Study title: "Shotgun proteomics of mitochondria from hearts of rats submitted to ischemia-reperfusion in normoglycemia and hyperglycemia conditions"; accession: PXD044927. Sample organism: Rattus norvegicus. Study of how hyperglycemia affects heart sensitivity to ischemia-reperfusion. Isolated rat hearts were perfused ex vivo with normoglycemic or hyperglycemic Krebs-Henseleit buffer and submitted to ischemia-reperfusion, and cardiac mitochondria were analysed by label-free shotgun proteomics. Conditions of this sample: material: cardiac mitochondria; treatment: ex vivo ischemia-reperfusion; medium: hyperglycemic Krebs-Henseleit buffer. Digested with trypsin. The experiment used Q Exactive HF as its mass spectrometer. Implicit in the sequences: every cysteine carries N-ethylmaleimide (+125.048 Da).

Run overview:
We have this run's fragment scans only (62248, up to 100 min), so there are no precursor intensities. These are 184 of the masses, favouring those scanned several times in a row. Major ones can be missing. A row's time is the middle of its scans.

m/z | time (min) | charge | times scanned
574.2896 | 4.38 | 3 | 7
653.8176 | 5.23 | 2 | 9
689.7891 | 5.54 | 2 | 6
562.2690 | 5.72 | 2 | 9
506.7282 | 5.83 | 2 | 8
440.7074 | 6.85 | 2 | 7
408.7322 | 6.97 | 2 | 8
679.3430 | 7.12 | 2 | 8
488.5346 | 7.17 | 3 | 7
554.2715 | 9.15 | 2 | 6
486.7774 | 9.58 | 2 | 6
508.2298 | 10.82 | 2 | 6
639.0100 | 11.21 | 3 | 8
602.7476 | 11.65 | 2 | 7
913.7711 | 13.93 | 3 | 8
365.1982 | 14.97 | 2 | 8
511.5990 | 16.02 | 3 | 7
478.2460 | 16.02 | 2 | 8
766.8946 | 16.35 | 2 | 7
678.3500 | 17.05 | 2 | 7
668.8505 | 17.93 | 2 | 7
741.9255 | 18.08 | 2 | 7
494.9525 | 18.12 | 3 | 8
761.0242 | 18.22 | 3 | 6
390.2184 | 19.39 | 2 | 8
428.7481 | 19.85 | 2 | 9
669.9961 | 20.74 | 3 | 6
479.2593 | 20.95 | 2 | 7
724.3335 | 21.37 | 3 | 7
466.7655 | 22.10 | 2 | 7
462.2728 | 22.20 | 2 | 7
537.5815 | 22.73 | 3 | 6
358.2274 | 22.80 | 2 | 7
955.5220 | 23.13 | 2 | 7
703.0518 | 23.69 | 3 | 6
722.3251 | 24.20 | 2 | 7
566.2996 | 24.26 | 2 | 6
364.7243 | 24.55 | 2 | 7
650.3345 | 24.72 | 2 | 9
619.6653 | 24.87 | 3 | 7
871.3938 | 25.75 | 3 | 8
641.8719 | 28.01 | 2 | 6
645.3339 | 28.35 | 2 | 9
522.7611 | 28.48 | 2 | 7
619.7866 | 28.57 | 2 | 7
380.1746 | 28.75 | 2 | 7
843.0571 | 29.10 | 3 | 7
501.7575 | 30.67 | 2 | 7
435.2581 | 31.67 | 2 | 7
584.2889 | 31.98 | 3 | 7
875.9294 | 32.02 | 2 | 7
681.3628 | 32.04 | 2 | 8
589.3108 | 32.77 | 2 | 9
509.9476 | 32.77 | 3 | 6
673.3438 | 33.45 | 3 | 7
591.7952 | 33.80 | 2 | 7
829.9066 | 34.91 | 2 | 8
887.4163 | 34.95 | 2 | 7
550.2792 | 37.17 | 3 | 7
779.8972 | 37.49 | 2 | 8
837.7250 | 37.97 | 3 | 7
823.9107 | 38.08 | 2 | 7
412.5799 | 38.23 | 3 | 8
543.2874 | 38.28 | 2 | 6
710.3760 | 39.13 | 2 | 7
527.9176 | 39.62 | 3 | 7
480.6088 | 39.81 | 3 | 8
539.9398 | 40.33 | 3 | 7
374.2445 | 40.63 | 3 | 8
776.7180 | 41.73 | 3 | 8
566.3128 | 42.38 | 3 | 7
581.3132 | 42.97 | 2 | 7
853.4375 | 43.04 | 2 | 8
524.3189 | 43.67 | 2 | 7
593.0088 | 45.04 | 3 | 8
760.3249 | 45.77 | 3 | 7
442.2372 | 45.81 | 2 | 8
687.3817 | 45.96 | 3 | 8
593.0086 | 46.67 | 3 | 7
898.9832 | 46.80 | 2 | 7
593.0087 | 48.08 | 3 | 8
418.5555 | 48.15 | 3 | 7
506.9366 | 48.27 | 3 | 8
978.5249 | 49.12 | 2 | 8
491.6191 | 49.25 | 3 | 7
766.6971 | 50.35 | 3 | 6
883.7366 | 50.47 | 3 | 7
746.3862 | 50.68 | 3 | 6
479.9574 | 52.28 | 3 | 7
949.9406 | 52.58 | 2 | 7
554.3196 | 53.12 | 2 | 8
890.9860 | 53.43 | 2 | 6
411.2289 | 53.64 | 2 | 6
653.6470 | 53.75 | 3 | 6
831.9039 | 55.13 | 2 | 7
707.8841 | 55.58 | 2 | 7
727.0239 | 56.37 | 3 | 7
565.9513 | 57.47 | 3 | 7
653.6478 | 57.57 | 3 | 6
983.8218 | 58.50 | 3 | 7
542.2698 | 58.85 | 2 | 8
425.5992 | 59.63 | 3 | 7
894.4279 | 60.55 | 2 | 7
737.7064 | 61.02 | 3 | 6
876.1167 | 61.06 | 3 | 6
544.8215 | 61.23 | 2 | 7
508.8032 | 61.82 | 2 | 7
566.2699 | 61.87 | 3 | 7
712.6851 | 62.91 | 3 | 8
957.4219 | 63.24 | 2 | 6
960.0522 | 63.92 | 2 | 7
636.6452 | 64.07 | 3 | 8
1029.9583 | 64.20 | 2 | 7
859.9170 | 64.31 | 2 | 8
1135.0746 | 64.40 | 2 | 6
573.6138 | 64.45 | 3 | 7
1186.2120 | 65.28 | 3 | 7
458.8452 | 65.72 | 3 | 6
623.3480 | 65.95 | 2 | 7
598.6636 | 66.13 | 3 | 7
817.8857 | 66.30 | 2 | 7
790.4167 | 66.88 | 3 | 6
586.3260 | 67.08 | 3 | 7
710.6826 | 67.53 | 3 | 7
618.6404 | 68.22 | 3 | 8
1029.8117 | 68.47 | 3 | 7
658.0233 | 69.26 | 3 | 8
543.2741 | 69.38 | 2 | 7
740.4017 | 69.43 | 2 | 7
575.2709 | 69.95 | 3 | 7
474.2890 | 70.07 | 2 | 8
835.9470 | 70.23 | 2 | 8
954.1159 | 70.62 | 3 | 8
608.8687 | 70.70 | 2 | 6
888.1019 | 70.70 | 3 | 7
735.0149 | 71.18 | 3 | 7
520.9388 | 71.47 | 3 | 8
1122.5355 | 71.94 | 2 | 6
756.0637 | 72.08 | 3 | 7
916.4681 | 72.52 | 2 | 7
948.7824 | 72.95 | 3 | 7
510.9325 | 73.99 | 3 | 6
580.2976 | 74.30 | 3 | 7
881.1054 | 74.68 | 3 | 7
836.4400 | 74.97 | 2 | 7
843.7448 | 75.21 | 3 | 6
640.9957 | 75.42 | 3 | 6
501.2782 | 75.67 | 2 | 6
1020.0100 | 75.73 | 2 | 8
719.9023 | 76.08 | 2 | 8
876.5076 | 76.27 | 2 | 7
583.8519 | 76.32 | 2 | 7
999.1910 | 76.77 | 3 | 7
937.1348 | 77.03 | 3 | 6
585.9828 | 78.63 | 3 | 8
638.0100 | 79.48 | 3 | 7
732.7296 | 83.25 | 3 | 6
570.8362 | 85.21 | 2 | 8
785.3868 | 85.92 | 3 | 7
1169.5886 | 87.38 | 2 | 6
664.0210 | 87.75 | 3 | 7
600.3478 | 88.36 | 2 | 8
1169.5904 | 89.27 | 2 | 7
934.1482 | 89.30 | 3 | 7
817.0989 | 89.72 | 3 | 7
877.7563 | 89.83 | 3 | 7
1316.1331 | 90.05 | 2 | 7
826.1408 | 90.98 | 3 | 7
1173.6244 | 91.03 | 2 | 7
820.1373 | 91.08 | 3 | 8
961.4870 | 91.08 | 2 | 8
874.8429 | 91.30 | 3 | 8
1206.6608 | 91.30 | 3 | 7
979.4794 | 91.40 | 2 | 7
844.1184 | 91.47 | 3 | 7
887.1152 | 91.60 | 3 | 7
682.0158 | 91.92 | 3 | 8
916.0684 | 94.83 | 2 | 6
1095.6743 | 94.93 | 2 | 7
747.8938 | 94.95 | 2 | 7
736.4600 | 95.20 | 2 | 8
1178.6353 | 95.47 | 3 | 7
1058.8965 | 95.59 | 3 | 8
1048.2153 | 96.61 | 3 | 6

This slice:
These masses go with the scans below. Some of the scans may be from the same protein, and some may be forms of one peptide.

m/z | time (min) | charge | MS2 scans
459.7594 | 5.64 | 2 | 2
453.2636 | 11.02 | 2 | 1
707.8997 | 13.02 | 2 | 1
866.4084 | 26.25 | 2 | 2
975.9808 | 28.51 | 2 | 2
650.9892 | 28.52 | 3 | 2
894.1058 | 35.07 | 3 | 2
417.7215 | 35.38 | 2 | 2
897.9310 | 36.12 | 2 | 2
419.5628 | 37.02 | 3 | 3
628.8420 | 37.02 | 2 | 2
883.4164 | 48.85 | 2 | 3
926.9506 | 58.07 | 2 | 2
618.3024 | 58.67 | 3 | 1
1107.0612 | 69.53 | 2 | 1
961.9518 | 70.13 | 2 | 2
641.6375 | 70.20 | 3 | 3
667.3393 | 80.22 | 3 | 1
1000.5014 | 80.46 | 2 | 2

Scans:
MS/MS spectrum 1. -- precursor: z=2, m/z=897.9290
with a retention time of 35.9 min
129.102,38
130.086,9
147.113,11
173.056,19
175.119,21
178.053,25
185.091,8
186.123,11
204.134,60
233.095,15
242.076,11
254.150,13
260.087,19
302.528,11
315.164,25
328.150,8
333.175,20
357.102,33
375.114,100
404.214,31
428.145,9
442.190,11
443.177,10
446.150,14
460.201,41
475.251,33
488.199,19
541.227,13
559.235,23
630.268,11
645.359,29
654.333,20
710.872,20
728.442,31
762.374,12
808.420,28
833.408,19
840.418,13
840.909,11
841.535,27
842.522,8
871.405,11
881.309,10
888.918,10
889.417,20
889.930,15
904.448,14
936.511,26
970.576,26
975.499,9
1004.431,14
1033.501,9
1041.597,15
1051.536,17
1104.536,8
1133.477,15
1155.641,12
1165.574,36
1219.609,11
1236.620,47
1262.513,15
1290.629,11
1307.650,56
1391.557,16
Rank 1: DGSDIAANDKYGLAAEGK, high
From: Myosin-binding protein C, cardiac-type (Mybpc3, P56741)
Fragment ions:
375.114	b4
204.134	y2
1307.650	y13
1236.620	y12
460.201	a5
129.102	y1-H2O
1165.574	y11
357.102	b4-H2O
475.251	y5
404.214	y4
645.359	y7
808.420	y8
936.511	y9
315.164	y3-H2O
559.235	b6
710.872	y14²⁺
889.417	precursor-NH3²⁺
333.175	y3
654.333	y13²⁺
488.199	b5
173.056	b2
260.087	b3
1051.536	y10
1133.477	b11-NH3
840.418	y17²⁺
541.227	b6-H2O
1290.629	y13-NH3
242.076	b3-H2O
630.268	b7
147.113	y1
186.123	y2-H2O
888.918	precursor-H2O²⁺
130.086	y1-NH3

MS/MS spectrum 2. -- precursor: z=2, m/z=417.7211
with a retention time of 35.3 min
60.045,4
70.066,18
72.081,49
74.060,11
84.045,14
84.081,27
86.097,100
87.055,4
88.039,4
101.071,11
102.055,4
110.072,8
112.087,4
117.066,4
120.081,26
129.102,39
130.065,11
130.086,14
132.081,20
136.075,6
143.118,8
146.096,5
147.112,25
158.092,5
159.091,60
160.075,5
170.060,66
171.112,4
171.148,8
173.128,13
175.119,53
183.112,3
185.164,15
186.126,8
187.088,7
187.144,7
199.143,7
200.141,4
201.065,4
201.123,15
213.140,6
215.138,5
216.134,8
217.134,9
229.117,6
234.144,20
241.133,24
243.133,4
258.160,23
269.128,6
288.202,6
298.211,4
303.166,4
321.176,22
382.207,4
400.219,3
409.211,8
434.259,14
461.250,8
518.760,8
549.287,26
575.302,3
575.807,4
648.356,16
Rank 1: WVDLSSK, high
From: Myosin-binding protein C, cardiac-type (Mybpc3, P56741)
Fragment ions:
86.097	L/I immonium
159.091	W immonium
72.081	V immonium
129.102	y1-H2O
84.081	K-NH3 immonium
549.287	y5
147.112	y1
258.160	a2
321.176	y3
234.144	y2
648.356	y6
201.123	internal LS
130.086	y1-NH3
434.259	y4
173.128	internal LS-CO
216.134	y2-H2O
409.211	precursor-NH3²⁺
229.117	internal DL
60.045	S immonium
88.039	D immonium
303.166	y3-H2O
183.112	internal LS-H2O

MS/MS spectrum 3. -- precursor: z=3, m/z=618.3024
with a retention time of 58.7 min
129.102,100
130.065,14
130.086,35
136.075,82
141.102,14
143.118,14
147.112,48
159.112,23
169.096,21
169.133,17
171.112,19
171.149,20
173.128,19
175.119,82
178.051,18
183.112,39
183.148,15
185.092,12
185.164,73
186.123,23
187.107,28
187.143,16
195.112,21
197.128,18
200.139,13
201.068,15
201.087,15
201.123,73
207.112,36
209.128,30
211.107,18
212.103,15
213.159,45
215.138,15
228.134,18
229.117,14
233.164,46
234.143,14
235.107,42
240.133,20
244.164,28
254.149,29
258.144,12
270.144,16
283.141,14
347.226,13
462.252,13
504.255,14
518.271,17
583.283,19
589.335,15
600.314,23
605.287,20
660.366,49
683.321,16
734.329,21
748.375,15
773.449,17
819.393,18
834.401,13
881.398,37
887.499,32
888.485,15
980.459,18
Rank 1: SVEVTAGSAAVFEAETER, fairly high
From: Myosin-binding protein C, cardiac-type (Mybpc3, P56741)
Fragment ions:
175.119	y1
881.398	y7
187.107	b2
159.112	a2
734.329	y6
169.096	b2-H2O
605.287	y5
980.459	y8

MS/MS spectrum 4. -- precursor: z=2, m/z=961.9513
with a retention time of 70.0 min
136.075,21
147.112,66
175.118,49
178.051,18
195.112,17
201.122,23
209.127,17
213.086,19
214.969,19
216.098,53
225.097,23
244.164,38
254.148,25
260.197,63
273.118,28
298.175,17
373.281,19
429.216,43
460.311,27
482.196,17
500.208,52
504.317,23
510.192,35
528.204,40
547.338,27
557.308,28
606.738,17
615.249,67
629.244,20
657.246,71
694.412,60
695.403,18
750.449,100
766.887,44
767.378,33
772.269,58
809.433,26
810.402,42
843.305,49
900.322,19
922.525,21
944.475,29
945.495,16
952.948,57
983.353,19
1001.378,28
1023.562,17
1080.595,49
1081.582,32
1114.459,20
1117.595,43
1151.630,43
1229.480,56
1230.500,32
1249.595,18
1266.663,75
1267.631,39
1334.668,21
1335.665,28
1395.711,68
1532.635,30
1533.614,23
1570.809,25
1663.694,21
Rank 1: TSDSHEDAGTLDFSSLLK, high
From: Myosin-binding protein C, cardiac-type (Mybpc3, P56741)
Fragment ions:
1266.663	y12
657.246	b6
1395.711	y13
615.249	b12²⁺
147.112	y1
260.197	y2
694.412	y6
772.269	b7
952.948	precursor-H2O²⁺
1229.480	b12
500.208	a5
1080.595	y10
843.305	b8
766.887	y14²⁺
1151.630	y11
810.402	y15²⁺
528.204	b5
510.192	b5-H2O
1532.635	b15-H2O
1001.378	b10
460.311	y4
547.338	y5
809.433	y7
225.097	internal SH
201.122	internal SL
922.525	y8
1663.694	b16
1114.459	b11
900.322	b9
373.281	y3
983.353	b10-H2O
1023.562	y9

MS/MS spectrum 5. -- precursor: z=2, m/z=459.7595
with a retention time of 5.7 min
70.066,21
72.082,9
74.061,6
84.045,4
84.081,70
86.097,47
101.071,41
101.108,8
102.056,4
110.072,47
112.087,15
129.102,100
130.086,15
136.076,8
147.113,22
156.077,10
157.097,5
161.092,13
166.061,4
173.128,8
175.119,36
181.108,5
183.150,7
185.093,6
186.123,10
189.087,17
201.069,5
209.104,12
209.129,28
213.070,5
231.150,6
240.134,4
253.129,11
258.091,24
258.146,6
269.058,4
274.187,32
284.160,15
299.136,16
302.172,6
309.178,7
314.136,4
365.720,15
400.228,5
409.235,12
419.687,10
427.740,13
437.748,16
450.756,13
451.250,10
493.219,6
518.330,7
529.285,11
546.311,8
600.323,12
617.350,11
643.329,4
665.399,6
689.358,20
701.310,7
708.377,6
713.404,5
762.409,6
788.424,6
Rank 1: TSLAGTGRR, high
From: Myosin-binding protein C, cardiac-type (Mybpc3, P56741)
Fragment ions:
86.097	L/I immonium
175.119	y1
189.087	b2
112.087	R-NH3 immonium
284.160	b3-H2O
365.720	y7²⁺
450.756	precursor-H2O²⁺
161.092	a2
409.235	y8²⁺
600.323	y6-NH3
617.350	y6
529.285	y5-NH3
451.250	precursor-NH3²⁺
546.311	y5
309.178	y6²⁺
74.061	a1
302.172	b3
713.404	y7-NH3
400.228	y8-H2O²⁺

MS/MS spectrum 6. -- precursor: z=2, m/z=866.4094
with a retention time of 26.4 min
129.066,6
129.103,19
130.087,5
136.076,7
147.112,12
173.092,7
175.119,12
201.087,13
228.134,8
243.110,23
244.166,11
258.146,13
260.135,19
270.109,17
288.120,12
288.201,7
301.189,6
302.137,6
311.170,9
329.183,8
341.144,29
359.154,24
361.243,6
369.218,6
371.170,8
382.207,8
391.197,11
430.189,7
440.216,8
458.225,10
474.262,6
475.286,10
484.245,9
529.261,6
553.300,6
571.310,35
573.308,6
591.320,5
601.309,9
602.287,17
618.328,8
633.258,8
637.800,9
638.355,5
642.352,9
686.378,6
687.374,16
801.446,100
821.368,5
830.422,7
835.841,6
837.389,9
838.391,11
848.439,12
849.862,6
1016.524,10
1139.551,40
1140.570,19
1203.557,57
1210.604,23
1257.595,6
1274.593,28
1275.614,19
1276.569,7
Rank 1: AESAVAPTSM(ox)EAPETPK, high
From: Myosin-binding protein C, cardiac-type (Mybpc3, P56741)
Fragment ions:
1203.557	y11
571.310	y5
341.144	b4-H2O
1274.593	y12
359.154	b4
1210.604	y12-CH4SO
129.103	y1-H2O
270.109	b3-H2O
602.287	y11²⁺
201.087	b2
258.146	internal SAV
288.120	b3
147.112	y1
244.166	y2
458.225	b5
637.800	y12²⁺
642.352	y6
633.258	internal PTSM(ox)EA
329.183	internal SAVA
440.216	b5-H2O
173.092	a2
553.300	y5-H2O
474.262	y4
529.261	b6
130.087	y1-NH3

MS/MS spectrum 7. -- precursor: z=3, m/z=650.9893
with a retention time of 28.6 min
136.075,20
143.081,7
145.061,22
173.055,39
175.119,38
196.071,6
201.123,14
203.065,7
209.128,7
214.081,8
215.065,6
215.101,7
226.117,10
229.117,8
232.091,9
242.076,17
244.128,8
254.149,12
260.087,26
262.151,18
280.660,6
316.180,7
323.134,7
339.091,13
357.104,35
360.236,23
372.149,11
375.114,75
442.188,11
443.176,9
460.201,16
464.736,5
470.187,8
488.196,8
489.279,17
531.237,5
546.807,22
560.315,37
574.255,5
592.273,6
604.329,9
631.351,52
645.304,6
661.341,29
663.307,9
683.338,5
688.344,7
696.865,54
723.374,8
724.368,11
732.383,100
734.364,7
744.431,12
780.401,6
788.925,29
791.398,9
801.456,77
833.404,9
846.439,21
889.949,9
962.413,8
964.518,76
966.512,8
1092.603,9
Relative to scan 1, the neutral mass is about 156.10 Da heavier. Recurring here: that scan's b2, b3, b4 and b5. Moved by the same mass: scan 1's y2 to 360.236 (y3 here), y3 to 489.279 (y4 here), y4 to 560.315 (y5 here), y5 to 631.351 (y6 here), y7 to 801.456 (y8 here).
Rank 1: DGSDIAANDKYGLAAEGKR, high
From: Myosin-binding protein C, cardiac-type (Mybpc3, P56741)
Fragment ions:
732.383	y14²⁺
801.456	y8
964.518	y9
375.114	b4
696.865	y13²⁺
631.351	y6
173.055	b2
175.119	y1
560.315	y5
357.104	b4-H2O
788.925	y15²⁺
661.341	y12²⁺
260.087	b3
360.236	y3
145.061	a2
546.807	y10²⁺
846.439	y16²⁺
136.075	Y immonium
242.076	b3-H2O
489.279	y4
460.201	a5
201.123	internal DI-CO
744.431	y7
372.149	internal AAND
1092.603	y10
232.091	a3
604.329	y11²⁺
889.949	y17²⁺
244.128	internal DK
229.117	internal DI
723.374	y14-H2O²⁺
470.187	b5-H2O
488.196	b5
316.180	y6²⁺
143.081	internal AA
203.065	internal SD
688.344	y13-NH3²⁺
645.304	precursor-NH3³⁺
780.401	y15-NH3²⁺
280.660	y5²⁺

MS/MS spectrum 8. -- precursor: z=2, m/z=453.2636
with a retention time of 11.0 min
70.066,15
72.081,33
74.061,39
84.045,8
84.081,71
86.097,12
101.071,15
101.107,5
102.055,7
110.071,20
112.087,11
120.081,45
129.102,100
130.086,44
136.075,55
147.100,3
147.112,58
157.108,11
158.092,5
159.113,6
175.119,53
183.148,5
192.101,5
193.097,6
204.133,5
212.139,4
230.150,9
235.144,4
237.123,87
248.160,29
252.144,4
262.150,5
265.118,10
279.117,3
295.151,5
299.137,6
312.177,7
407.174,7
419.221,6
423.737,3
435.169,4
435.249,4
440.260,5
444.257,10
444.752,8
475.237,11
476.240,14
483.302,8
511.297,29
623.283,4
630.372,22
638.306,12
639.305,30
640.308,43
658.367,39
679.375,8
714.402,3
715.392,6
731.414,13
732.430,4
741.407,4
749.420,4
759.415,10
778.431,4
Rank 1: RPVSAFTK, high
From: Myosin-binding protein C, cardiac-type (Mybpc3, P56741)
Fragment ions:
129.102	y1-H2O
84.081	K-NH3 immonium
147.112	y1
120.081	F immonium
130.086	y1-NH3
658.367	b6
74.061	T immonium
72.081	V immonium
511.297	b5
248.160	y2
630.372	a6
70.066	P immonium
731.414	y7-H2O
112.087	R-NH3 immonium
444.257	precursor-H2O²⁺
759.415	b7
230.150	y2-H2O
444.752	precursor-NH3²⁺
483.302	a5
101.107	K immonium
440.260	b4
749.420	y7
741.407	b7-H2O

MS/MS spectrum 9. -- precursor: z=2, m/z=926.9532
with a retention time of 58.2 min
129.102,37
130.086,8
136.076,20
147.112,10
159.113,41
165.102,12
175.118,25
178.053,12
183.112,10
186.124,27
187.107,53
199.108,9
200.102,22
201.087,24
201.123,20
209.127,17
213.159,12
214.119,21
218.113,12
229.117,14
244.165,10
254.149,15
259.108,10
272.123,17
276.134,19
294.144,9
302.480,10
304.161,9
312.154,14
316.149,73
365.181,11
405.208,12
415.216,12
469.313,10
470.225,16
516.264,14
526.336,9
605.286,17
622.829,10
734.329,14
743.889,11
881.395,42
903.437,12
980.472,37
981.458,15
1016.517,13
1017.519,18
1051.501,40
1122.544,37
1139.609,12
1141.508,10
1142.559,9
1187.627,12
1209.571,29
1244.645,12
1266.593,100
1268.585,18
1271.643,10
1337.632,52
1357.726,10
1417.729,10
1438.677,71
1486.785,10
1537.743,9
The same neutral mass as scan 3, at another charge. Shared peaks include that scan's b2, y1, y5, y6, y7 and y8.
Rank 1: SVEVTAGSAAVFEAETER, high
From: Myosin-binding protein C, cardiac-type (Mybpc3, P56741)
Fragment ions:
1266.593	y12
316.149	b3
1438.677	y14
187.107	b2
1337.632	y13
881.395	y7
159.113	a2
1051.501	y9
1122.544	y10
980.472	y8
1209.571	y11
175.118	y1
201.087	internal EA
201.123	internal VT
605.286	y5
734.329	y6
516.264	b5
229.117	internal VE
405.208	y3
415.216	b4
183.112	internal VT-H2O
304.161	y2
1537.743	y15

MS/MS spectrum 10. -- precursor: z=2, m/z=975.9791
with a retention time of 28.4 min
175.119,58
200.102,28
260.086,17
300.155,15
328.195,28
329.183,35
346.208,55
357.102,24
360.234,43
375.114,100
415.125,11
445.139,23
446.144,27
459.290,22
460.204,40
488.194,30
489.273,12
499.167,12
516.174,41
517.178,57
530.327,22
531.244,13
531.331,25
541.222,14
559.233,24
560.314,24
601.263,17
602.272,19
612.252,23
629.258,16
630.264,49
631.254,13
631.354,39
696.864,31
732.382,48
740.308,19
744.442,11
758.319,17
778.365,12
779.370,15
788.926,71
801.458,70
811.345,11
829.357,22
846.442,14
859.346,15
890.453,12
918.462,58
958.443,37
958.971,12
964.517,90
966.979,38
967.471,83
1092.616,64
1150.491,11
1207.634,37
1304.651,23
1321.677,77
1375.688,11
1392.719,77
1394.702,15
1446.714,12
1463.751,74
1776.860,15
The same neutral mass as scan 7, in a different charge state and at about the same time. Shared peaks include that scan's y7, y8, y9, y10, y13²⁺, y14²⁺, y15²⁺ and y16²⁺.
Rank 1: DGSDIAANDKYGLAAEGKR, high
From: Myosin-binding protein C, cardiac-type (Mybpc3, P56741)
Fragment ions:
375.114	b4
964.517	y9
967.471	precursor-NH3²⁺
1392.719	y13
1321.677	y12
1463.751	y14
788.926	y15²⁺
801.458	y8
1092.616	y10
175.119	y1
918.462	y18²⁺
630.264	b7
732.382	y14²⁺
360.234	y3
460.204	a5
631.354	y6
966.979	precursor-H2O²⁺
1207.634	y11
696.864	y13²⁺
488.194	b5
559.233	b6
357.102	b4-H2O
560.314	y5
1304.651	y12-NH3
612.252	b7-H2O
602.272	a7
260.086	b3
300.155	internal DIA
859.346	b9
1776.860	b18
846.442	y16²⁺
541.222	b6-H2O
489.273	y4
1446.714	y14-NH3
1375.688	y13-NH3
744.442	y7
1150.491	b11

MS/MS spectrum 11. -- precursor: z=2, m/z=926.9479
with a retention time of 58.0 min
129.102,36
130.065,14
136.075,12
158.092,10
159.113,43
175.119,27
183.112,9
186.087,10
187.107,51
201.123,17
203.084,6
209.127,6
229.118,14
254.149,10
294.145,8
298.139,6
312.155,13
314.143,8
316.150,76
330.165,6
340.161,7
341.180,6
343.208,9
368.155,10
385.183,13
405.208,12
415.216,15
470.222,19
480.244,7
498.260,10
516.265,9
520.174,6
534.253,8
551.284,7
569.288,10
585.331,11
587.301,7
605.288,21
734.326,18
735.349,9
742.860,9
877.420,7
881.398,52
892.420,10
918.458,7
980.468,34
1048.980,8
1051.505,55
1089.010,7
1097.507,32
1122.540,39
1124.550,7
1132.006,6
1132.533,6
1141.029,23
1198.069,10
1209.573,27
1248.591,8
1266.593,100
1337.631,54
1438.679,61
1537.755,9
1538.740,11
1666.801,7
The same neutral mass as scan 3, in a different charge state. Shared peaks include that scan's b2, y1, y5, y6, y7 and y8.
Rank 1: SVEVTAGSAAVFEAETER, high
From: Myosin-binding protein C, cardiac-type (Mybpc3, P56741)
Fragment ions:
1266.593	y12
316.150	b3
1438.679	y14
1051.505	y9
1337.631	y13
881.398	y7
187.107	b2
159.113	a2
1122.540	y10
980.468	y8
1209.573	y11
175.119	y1
605.288	y5
734.326	y6
201.123	internal VT
415.216	b4
229.118	internal VE
312.155	internal EVT-H2O
405.208	y3
498.260	b5-H2O
569.288	b6-H2O
158.092	y1-NH3
183.112	internal VT-H2O
1537.755	y15
516.265	b5
534.253	y4
1666.801	y16
587.301	b6
298.139	b3-H2O
330.165	internal EVT

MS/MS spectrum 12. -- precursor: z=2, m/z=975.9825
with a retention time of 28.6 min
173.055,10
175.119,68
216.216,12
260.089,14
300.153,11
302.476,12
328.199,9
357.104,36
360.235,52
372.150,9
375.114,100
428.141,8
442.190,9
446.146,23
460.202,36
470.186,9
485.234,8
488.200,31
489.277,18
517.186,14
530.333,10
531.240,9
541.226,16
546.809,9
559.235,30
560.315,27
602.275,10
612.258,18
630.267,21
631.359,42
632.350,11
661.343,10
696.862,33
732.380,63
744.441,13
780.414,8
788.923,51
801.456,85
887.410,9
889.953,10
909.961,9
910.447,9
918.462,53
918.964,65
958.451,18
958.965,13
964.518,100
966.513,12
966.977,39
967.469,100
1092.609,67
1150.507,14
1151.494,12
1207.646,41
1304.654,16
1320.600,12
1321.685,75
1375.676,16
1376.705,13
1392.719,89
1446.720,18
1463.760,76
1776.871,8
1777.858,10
The same neutral mass as scan 7, at another charge and at about the same time. Shared peaks include scan 7's y9, y10, y10²⁺, y12²⁺, y13²⁺, y14²⁺, y15²⁺ and y17²⁺.
Rank 1: DGSDIAANDKYGLAAEGKR, high
From: Myosin-binding protein C, cardiac-type (Mybpc3, P56741)
Fragment ions:
967.469	precursor-NH3²⁺
375.114	b4
964.518	y9
1392.719	y13
801.456	y8
1463.760	y14
1321.685	y12
175.119	y1
1092.609	y10
918.964	y18²⁺ 13C
732.380	y14²⁺
918.462	y18²⁺
360.235	y3
788.923	y15²⁺
631.359	y6
1207.646	y11
966.977	precursor-H2O²⁺
357.104	b4-H2O
460.202	a5
696.862	y13²⁺
488.200	b5
559.235	b6
560.315	y5
630.267	b7
1446.720	y14-NH3
612.258	b7-H2O
489.277	y4
541.226	b6-H2O
1304.654	y12-NH3
1375.676	y13-NH3
260.089	b3
1150.507	b11
744.441	y7
1320.600	b13
300.153	internal DIA
602.275	a7
661.343	y12²⁺
889.953	y17²⁺
173.055	b2
470.186	b5-H2O
531.240	a6
372.150	internal AAND
546.809	y10²⁺
909.961	y18-NH3²⁺
780.414	y15-NH3²⁺

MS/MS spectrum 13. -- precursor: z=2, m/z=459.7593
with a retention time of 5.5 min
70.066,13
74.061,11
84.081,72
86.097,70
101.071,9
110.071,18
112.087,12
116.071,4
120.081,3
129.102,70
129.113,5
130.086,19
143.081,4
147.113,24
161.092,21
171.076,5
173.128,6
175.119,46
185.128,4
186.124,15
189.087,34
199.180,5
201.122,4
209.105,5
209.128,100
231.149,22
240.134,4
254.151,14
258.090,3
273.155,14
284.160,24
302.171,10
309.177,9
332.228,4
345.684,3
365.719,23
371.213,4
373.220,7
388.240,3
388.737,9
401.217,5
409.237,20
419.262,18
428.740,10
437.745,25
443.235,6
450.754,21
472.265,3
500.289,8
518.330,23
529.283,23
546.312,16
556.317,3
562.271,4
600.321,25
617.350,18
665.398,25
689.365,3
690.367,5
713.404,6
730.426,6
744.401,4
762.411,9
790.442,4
Same precursor as scan 5 and at about the same time. The peaks in common include scan 5's b2, b3, y1, y5, y6, y6²⁺, y7²⁺ and y8²⁺.
Rank 1: TSLAGTGRR, high
From: Myosin-binding protein C, cardiac-type (Mybpc3, P56741)
Fragment ions:
86.097	L/I immonium
175.119	y1
189.087	b2
600.321	y6-NH3
284.160	b3-H2O
365.719	y7²⁺
529.283	y5-NH3
161.092	a2
450.754	precursor-H2O²⁺
409.237	y8²⁺
617.350	y6
546.312	y5
112.087	R-NH3 immonium
74.061	a1
302.171	b3
309.177	y6²⁺
730.426	y7
713.404	y7-NH3
171.076	b2-H2O
129.113	R immonium
744.401	b8
371.213	y3-NH3
472.265	y4-NH3
388.240	y3

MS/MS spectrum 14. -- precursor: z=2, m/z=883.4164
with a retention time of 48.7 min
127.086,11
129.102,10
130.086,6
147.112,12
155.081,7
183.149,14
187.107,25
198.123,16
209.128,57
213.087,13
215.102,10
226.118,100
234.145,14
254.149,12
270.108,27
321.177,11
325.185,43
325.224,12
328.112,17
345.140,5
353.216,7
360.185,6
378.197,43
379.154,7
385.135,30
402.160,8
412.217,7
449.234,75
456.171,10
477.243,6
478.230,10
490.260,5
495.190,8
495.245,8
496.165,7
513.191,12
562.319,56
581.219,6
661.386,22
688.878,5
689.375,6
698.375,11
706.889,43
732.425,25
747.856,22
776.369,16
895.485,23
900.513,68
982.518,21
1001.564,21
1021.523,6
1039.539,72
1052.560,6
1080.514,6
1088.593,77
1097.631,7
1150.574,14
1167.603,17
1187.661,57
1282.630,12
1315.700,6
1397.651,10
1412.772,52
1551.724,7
Rank 1: DVGPDDQGSYAVIAGSSK, high
From: Myosin-binding protein C, cardiac-type (Mybpc3, P56741)
Fragment ions:
449.234	y5
1039.539	y11
562.319	y6
378.197	y4
385.135	internal GPDD
270.108	internal GPD
732.425	y8
187.107	a2
895.485	y9
747.856	y15²⁺
661.386	y7
982.518	y10
1167.603	y12
328.112	internal PDD
776.369	y16²⁺
234.145	y2
1150.574	y12-NH3
1282.630	y13
513.191	internal PDDQG
147.112	y1
254.149	internal VGP
321.177	y3
456.171	internal PDDQ
215.102	b2
129.102	y1-H2O
1397.651	y14
1551.724	y16
1021.523	y11-H2O
581.219	b6-H2O
360.185	y4-H2O
130.086	y1-NH3

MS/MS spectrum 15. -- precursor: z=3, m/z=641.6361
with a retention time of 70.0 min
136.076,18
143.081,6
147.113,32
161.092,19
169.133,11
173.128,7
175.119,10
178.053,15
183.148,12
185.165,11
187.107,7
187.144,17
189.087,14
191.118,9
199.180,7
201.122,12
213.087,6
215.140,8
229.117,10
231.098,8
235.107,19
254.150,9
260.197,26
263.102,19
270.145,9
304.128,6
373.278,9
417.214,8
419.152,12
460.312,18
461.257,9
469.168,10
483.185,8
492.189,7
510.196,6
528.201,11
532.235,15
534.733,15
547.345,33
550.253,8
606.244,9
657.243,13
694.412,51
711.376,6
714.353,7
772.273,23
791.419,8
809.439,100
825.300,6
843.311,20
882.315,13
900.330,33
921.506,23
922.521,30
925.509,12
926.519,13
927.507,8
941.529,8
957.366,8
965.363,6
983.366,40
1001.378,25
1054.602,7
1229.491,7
The same neutral mass as scan 4, at another charge and at about the same time. Recurring here: that scan's y1, y2, y3, y4, y5, y6, y7 and y8.
Rank 1: TSDSHEDAGTLDFSSLLK, high
From: Myosin-binding protein C, cardiac-type (Mybpc3, P56741)
Fragment ions:
809.439	y7
694.412	y6
983.366	b10-H2O
547.345	y5
900.330	b9
147.113	y1
922.521	y8
260.197	y2
1001.378	b10
772.273	b7
843.311	b8
161.092	a2
235.107	internal FS
263.102	internal DF
460.312	y4
187.144	y3²⁺
189.087	b2
657.243	b6
882.315	b9-H2O
201.122	internal SL
528.201	b5
469.168	internal DSHE
229.117	internal LD
373.278	y3
606.244	b12-H2O²⁺
215.140	internal TL
492.189	b10-H2O²⁺
173.128	internal SL-CO
1229.491	b12
510.196	b5-H2O
825.300	b8-H2O

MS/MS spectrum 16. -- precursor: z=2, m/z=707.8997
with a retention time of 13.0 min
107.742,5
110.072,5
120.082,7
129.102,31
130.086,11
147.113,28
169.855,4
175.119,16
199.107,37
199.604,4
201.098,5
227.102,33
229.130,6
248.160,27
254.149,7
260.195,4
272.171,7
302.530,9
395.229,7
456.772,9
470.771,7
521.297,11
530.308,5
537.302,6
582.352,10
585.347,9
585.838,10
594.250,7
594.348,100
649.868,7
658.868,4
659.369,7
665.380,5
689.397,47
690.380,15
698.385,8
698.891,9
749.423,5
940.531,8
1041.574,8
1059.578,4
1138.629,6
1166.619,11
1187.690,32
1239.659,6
Rank 1: PEPGKRPVSAFTK with an M+1 precursor, high
From: Myosin-binding protein C, cardiac-type (Mybpc3, P56741)
Fragment ions:
594.348	y11²⁺
199.107	a2
227.102	b2
1187.690	y11
129.102	y1-H2O
147.113	y1
248.160	y2
1166.619	b11
130.086	y1-NH3
585.838	y11-NH3²⁺
698.891	precursor-H2O²⁺ 13C
585.347	y11-H2O²⁺
698.385	precursor-H2O²⁺
659.369	y12²⁺ 13C
395.229	y3
649.868	y12-H2O²⁺
120.082	F immonium
537.302	y10-NH3²⁺
1138.629	a11
665.380	b6
749.423	y7
658.868	y12²⁺

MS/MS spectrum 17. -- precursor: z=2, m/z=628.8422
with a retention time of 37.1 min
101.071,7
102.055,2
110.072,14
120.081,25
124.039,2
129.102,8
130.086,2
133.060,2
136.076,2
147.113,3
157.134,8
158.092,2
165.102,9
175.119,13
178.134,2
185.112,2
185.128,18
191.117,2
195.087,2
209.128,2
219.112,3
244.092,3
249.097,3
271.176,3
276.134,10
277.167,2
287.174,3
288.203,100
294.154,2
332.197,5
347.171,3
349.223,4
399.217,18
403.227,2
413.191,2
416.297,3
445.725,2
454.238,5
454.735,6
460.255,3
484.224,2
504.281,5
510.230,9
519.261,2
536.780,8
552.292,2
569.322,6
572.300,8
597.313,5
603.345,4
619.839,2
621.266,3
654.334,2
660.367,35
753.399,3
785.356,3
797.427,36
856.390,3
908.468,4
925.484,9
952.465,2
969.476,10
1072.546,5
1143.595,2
Rank 1: IAFQHGVTDLR, high
From: Myosin-binding protein C, cardiac-type (Mybpc3, P56741)
Fragment ions:
288.203	y2
797.427	y7
660.367	y6
120.081	F immonium
185.128	b2
399.217	y7²⁺
110.072	H immonium
175.119	y1
969.476	b9
276.134	internal FQ
925.484	y8
536.780	y9²⁺
572.300	y10²⁺
157.134	a2
101.071	Q immonium
569.322	a5
454.735	y8-NH3²⁺
1072.546	y9
332.197	b3
504.281	y4
454.238	y8-H2O²⁺
597.313	b5
603.345	y5
753.399	b7
271.176	y2-NH3
219.112	internal AF
460.255	b4
347.171	internal AFQ
413.191	internal FQH
195.087	internal HG
191.117	internal AF-CO
158.092	y1-NH3
654.334	b6
294.154	internal HGV
403.227	y3
1143.595	y10
619.839	precursor-H2O²⁺

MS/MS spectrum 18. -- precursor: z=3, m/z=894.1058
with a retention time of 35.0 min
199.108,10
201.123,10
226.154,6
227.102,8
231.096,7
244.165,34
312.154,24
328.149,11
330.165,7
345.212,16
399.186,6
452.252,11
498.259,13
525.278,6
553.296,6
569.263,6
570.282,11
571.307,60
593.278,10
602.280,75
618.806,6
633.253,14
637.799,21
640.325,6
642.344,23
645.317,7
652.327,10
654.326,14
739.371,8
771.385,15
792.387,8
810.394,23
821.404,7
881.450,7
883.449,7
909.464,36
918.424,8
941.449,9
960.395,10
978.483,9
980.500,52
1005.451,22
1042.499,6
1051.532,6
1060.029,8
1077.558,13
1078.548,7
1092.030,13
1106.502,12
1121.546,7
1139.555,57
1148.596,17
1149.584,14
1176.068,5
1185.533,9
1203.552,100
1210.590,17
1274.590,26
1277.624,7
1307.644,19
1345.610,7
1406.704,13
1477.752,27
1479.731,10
Compared with scan 6, this peptide measures about 948.49 Da heavier. Recurring here: scan 6's y2, y5, y6, y11, y11²⁺, y12 and y12²⁺. Shifted by that mass: scan 6's b2 to 1149.584 (b11 here), b4 to 1307.644 (b13 here), b5 to 1406.704 (b14 here), b6 to 1477.752 (b15 here).
Rank 1: VTEPAPPEKAESAVAPTSM(ox)EAPETPK, high
From: Myosin-binding protein C, cardiac-type (Mybpc3, P56741)
Fragment ions:
1203.552	y11
602.280	y11²⁺
571.307	y5
1139.555	y11-CH4SO
244.165	y2
1477.752	b15
1274.590	y12
312.154	b3-H2O
642.344	y6
1005.451	y9
637.799	y12²⁺
1307.644	b13
1210.590	y12-CH4SO
345.212	y3
771.385	y7
633.253	internal PTSM(ox)EA
1149.584	b11
654.326	b13²⁺
1092.030	y21²⁺
498.259	b5
1406.704	b14
1106.502	y10
452.252	internal PPEK
328.149	internal TEP
570.282	y11-CH4SO²⁺
199.108	internal PT
593.278	y11-H2O²⁺
201.123	b2
652.327	internal PPEKAE
941.449	y9-CH4SO
1185.533	y11-H2O
918.424	y8
1060.029	y21-CH4SO²⁺
739.371	b15²⁺
227.102	internal EP
645.317	b13-H2O²⁺
231.096	internal TE
330.165	b3
821.404	b8
399.186	internal TEPA
1042.499	y10-CH4SO
226.154	y2-H2O
618.806	b12²⁺
553.296	y5-H2O
1176.068	y23²⁺

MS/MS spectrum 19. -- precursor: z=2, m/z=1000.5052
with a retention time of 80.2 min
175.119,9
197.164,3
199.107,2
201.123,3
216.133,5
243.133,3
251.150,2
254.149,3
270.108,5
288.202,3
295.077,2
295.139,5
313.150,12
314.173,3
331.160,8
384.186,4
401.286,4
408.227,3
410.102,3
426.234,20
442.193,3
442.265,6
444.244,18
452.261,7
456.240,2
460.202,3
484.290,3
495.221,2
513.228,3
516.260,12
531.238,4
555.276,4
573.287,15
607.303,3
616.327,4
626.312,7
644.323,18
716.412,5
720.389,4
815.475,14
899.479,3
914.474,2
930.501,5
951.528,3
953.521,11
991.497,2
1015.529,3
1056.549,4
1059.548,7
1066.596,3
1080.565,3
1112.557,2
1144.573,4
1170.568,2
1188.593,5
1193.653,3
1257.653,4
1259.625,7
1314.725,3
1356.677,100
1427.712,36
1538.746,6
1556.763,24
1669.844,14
Rank 1: DSKLEAPAEEDVWEILR, high
From: Myosin-binding protein C, cardiac-type (Mybpc3, P56741)
Fragment ions:
1356.677	y11
1427.712	y12
1556.763	y13
426.234	b4-H2O
444.244	b4
644.323	b6
573.287	b5
815.475	y6
1669.844	y14
313.150	b3-H2O
175.119	y1
331.160	b3
1059.548	y8
626.312	b6-H2O
1259.625	y10
1538.746	y13-H2O
442.265	internal KLEA
930.501	y7
216.133	internal SK
716.412	y5
1188.593	y9
555.276	b5-H2O
616.327	a6
401.286	y3
288.202	y2
899.479	y15²⁺
314.173	internal LEA
243.133	internal LE
991.497	precursor-H2O²⁺
1170.568	y9-H2O

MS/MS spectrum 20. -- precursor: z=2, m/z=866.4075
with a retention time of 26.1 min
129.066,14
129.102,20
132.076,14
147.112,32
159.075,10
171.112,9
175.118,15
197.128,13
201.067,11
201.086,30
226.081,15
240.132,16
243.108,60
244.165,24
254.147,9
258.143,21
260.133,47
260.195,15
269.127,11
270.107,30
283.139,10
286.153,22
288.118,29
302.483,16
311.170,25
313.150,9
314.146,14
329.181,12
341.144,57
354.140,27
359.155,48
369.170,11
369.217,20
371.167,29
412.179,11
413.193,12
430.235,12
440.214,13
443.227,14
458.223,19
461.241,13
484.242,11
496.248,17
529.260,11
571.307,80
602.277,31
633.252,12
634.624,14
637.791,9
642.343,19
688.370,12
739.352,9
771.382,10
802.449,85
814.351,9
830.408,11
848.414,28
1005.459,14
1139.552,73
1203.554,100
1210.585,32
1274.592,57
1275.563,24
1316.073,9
Same precursor as scan 6 and at about the same time. The peaks in common include that scan's y1, y2, y5, y6, y11, y11²⁺, y12 and y12²⁺.
Rank 1: AESAVAPTSM(ox)EAPETPK, high
From: Myosin-binding protein C, cardiac-type (Mybpc3, P56741)
Fragment ions:
1203.554	y11
571.307	y5
1139.552	y11-CH4SO
341.144	b4-H2O
1274.592	y12
359.155	b4
147.112	y1
1210.585	y12-CH4SO
602.277	y11²⁺
270.107	b3-H2O
201.086	b2
288.118	b3
244.165	y2
258.143	internal SAV
129.102	y1-H2O
458.223	b5
642.343	y6
240.132	internal SAV-H2O
1005.459	y9
440.214	b5-H2O
329.181	internal SAVA
633.252	internal PTSM(ox)EA
529.260	b6
771.382	y7
159.075	internal SA
171.112	internal AV
637.791	y12²⁺

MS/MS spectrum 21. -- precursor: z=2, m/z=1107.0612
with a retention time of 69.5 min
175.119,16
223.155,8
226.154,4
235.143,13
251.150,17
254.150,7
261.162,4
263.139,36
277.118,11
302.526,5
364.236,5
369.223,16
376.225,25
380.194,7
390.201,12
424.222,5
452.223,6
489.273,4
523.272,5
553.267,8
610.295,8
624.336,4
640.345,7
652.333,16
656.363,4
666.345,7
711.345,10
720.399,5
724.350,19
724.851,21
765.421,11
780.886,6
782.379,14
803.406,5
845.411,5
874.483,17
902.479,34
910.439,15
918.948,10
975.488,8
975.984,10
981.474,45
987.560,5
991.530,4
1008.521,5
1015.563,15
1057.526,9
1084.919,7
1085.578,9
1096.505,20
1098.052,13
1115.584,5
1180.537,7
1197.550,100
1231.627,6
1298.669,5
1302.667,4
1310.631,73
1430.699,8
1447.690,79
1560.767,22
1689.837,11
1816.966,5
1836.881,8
Rank 1: VYLFELHITDAQATSAGGYR with an M+1 precursor, high
From: Myosin-binding protein C, cardiac-type (Mybpc3, P56741)
Fragment ions:
1197.550	y12
1447.690	y14
1310.631	y13
981.474	y10
263.139	b2
902.479	b7
376.225	b3
1560.767	y15
724.851	y14²⁺ 13C
1096.505	y11
724.350	y14²⁺
251.150	internal LH
874.483	a7
175.119	y1
652.333	b5
910.439	y9
1015.563	b8
782.379	y8
235.143	a2
1098.052	precursor-NH3²⁺
390.201	internal LFE
1689.837	b15
765.421	b6
277.118	internal FE
711.345	y7
975.984	y18²⁺ 13C
918.948	y17²⁺
1836.881	y17
553.267	internal YLFE
610.295	y6
223.155	internal LH-CO
975.488	y18²⁺
1180.537	y12-NH3
380.194	internal ELH
1231.627	b10
452.223	y4
780.886	y15²⁺
424.222	internal YLF
364.236	internal LHI
987.560	a8
624.336	a5
1302.667	b11

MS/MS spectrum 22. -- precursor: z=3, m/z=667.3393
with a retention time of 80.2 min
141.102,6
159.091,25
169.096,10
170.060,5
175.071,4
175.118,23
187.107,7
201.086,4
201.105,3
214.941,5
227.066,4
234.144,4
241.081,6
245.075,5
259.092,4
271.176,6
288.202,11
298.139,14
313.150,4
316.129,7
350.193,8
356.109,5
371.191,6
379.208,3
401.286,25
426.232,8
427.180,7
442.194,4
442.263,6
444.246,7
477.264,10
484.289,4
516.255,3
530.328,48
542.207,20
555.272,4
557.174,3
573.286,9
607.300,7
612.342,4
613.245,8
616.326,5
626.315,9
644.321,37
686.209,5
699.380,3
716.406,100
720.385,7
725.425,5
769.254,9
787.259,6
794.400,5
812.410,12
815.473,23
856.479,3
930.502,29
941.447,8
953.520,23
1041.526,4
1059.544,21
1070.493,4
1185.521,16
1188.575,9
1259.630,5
The same neutral mass as scan 19, in a different charge state and at about the same time. Recurring here: scan 19's y2, y3, y5, y6, y7, y8, y9 and y10.
Rank 1: DSKLEAPAEEDVWEILR, high
From: Myosin-binding protein C, cardiac-type (Mybpc3, P56741)
Fragment ions:
716.406	y5
530.328	y4
644.321	b6
930.502	y7
401.286	y3
159.091	W immonium
815.473	y6
175.118	y1
1059.544	y8
542.207	internal PAEED
1185.521	b11
298.139	internal EAP
812.410	b8
288.202	y2
169.096	internal AP
573.286	b5
626.315	b6-H2O
1188.575	y9
350.193	y5-NH3²⁺
941.447	b9
426.232	b4-H2O
316.129	internal WE
427.180	internal PAEE
444.246	b4
241.081	internal EE-H2O
141.102	internal AP-CO
371.191	b7²⁺
271.176	y2-NH3
442.263	internal KLEA
1259.630	y10
245.075	internal ED
794.400	b8-H2O
616.326	a6
1041.526	y8-H2O
313.150	b3-H2O
1070.493	b10
259.092	internal EE
201.086	internal EA
555.272	b5-H2O
227.066	internal ED-H2O
175.071	a2
699.380	y5-NH3

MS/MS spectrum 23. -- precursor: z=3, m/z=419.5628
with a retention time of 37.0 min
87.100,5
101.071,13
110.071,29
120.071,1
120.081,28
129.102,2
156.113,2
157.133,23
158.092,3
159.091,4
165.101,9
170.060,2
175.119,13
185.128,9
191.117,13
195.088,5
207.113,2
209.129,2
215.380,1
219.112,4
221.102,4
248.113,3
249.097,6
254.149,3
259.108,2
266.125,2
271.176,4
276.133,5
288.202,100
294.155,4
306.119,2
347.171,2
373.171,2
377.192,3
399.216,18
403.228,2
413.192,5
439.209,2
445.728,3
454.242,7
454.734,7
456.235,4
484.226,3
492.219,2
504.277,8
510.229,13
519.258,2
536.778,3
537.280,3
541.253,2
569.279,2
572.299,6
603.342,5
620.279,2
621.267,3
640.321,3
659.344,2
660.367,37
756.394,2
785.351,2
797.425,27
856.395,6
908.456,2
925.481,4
The same neutral mass as scan 17, in a different charge state and at about the same time. Recurring here: that scan's y4, y5, y6, y7, y7²⁺, y8, y9²⁺ and y10²⁺.
Rank 1: IAFQHGVTDLR, high
From: Myosin-binding protein C, cardiac-type (Mybpc3, P56741)
Fragment ions:
288.202	y2
660.367	y6
110.071	H immonium
120.081	F immonium
797.425	y7
157.133	a2
399.216	y7²⁺
191.117	internal AF-CO
101.071	Q immonium
175.119	y1
185.128	b2
504.277	y4
454.734	y8-NH3²⁺
454.242	y8-H2O²⁺
572.299	y10²⁺
603.342	y5
413.192	internal FQH
195.088	internal HG
276.133	internal FQ
219.112	internal AF
271.176	y2-NH3
294.155	internal HGV
925.481	y8
537.280	y9²⁺ 13C
484.226	internal AFQH
536.778	y9²⁺
158.092	y1-NH3
403.228	y3
908.456	y8-NH3
347.171	internal AFQ
266.125	internal QH
373.171	internal GVTD

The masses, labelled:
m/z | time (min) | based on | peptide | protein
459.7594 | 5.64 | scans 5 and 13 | TSLAGTGRR | Mybpc3
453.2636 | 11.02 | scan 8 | RPVSAFTK | Mybpc3
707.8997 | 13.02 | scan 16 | PEPGKRPVSAFTK with an M+1 precursor | Mybpc3
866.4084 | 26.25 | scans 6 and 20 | AESAVAPTSM(ox)EAPETPK | Mybpc3
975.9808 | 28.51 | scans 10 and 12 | DGSDIAANDKYGLAAEGKR | Mybpc3
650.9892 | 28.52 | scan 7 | DGSDIAANDKYGLAAEGKR | Mybpc3
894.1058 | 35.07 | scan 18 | VTEPAPPEKAESAVAPTSM(ox)EAPETPK | Mybpc3
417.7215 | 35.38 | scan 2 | WVDLSSK | Mybpc3
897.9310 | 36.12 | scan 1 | DGSDIAANDKYGLAAEGK | Mybpc3
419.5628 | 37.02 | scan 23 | IAFQHGVTDLR | Mybpc3
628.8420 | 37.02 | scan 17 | IAFQHGVTDLR | Mybpc3
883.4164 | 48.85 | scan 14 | DVGPDDQGSYAVIAGSSK | Mybpc3
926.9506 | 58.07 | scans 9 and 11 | SVEVTAGSAAVFEAETER | Mybpc3
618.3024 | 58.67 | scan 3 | SVEVTAGSAAVFEAETER | Mybpc3
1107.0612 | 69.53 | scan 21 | VYLFELHITDAQATSAGGYR with an M+1 precursor | Mybpc3
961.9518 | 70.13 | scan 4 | TSDSHEDAGTLDFSSLLK | Mybpc3
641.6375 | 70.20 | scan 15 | TSDSHEDAGTLDFSSLLK | Mybpc3
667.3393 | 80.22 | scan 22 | DSKLEAPAEEDVWEILR | Mybpc3
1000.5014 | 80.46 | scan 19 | DSKLEAPAEEDVWEILR | Mybpc3

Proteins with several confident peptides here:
- Scans 1, 2, 3, 4, 5, 6, 7, 8, 9, 10, 11, 12, 13, 14, 15, 16, 17, 18, 19, 20, 21, 22 and 23: 14 peptides of Myosin-binding protein C, cardiac-type (Mybpc3, P56741). These scans cover residues 2-14, 18-35, 45-63, 70-87, 94-119, 200-206, 223-242, 278-304, 311-327 and 337-347 of its 1274 residues.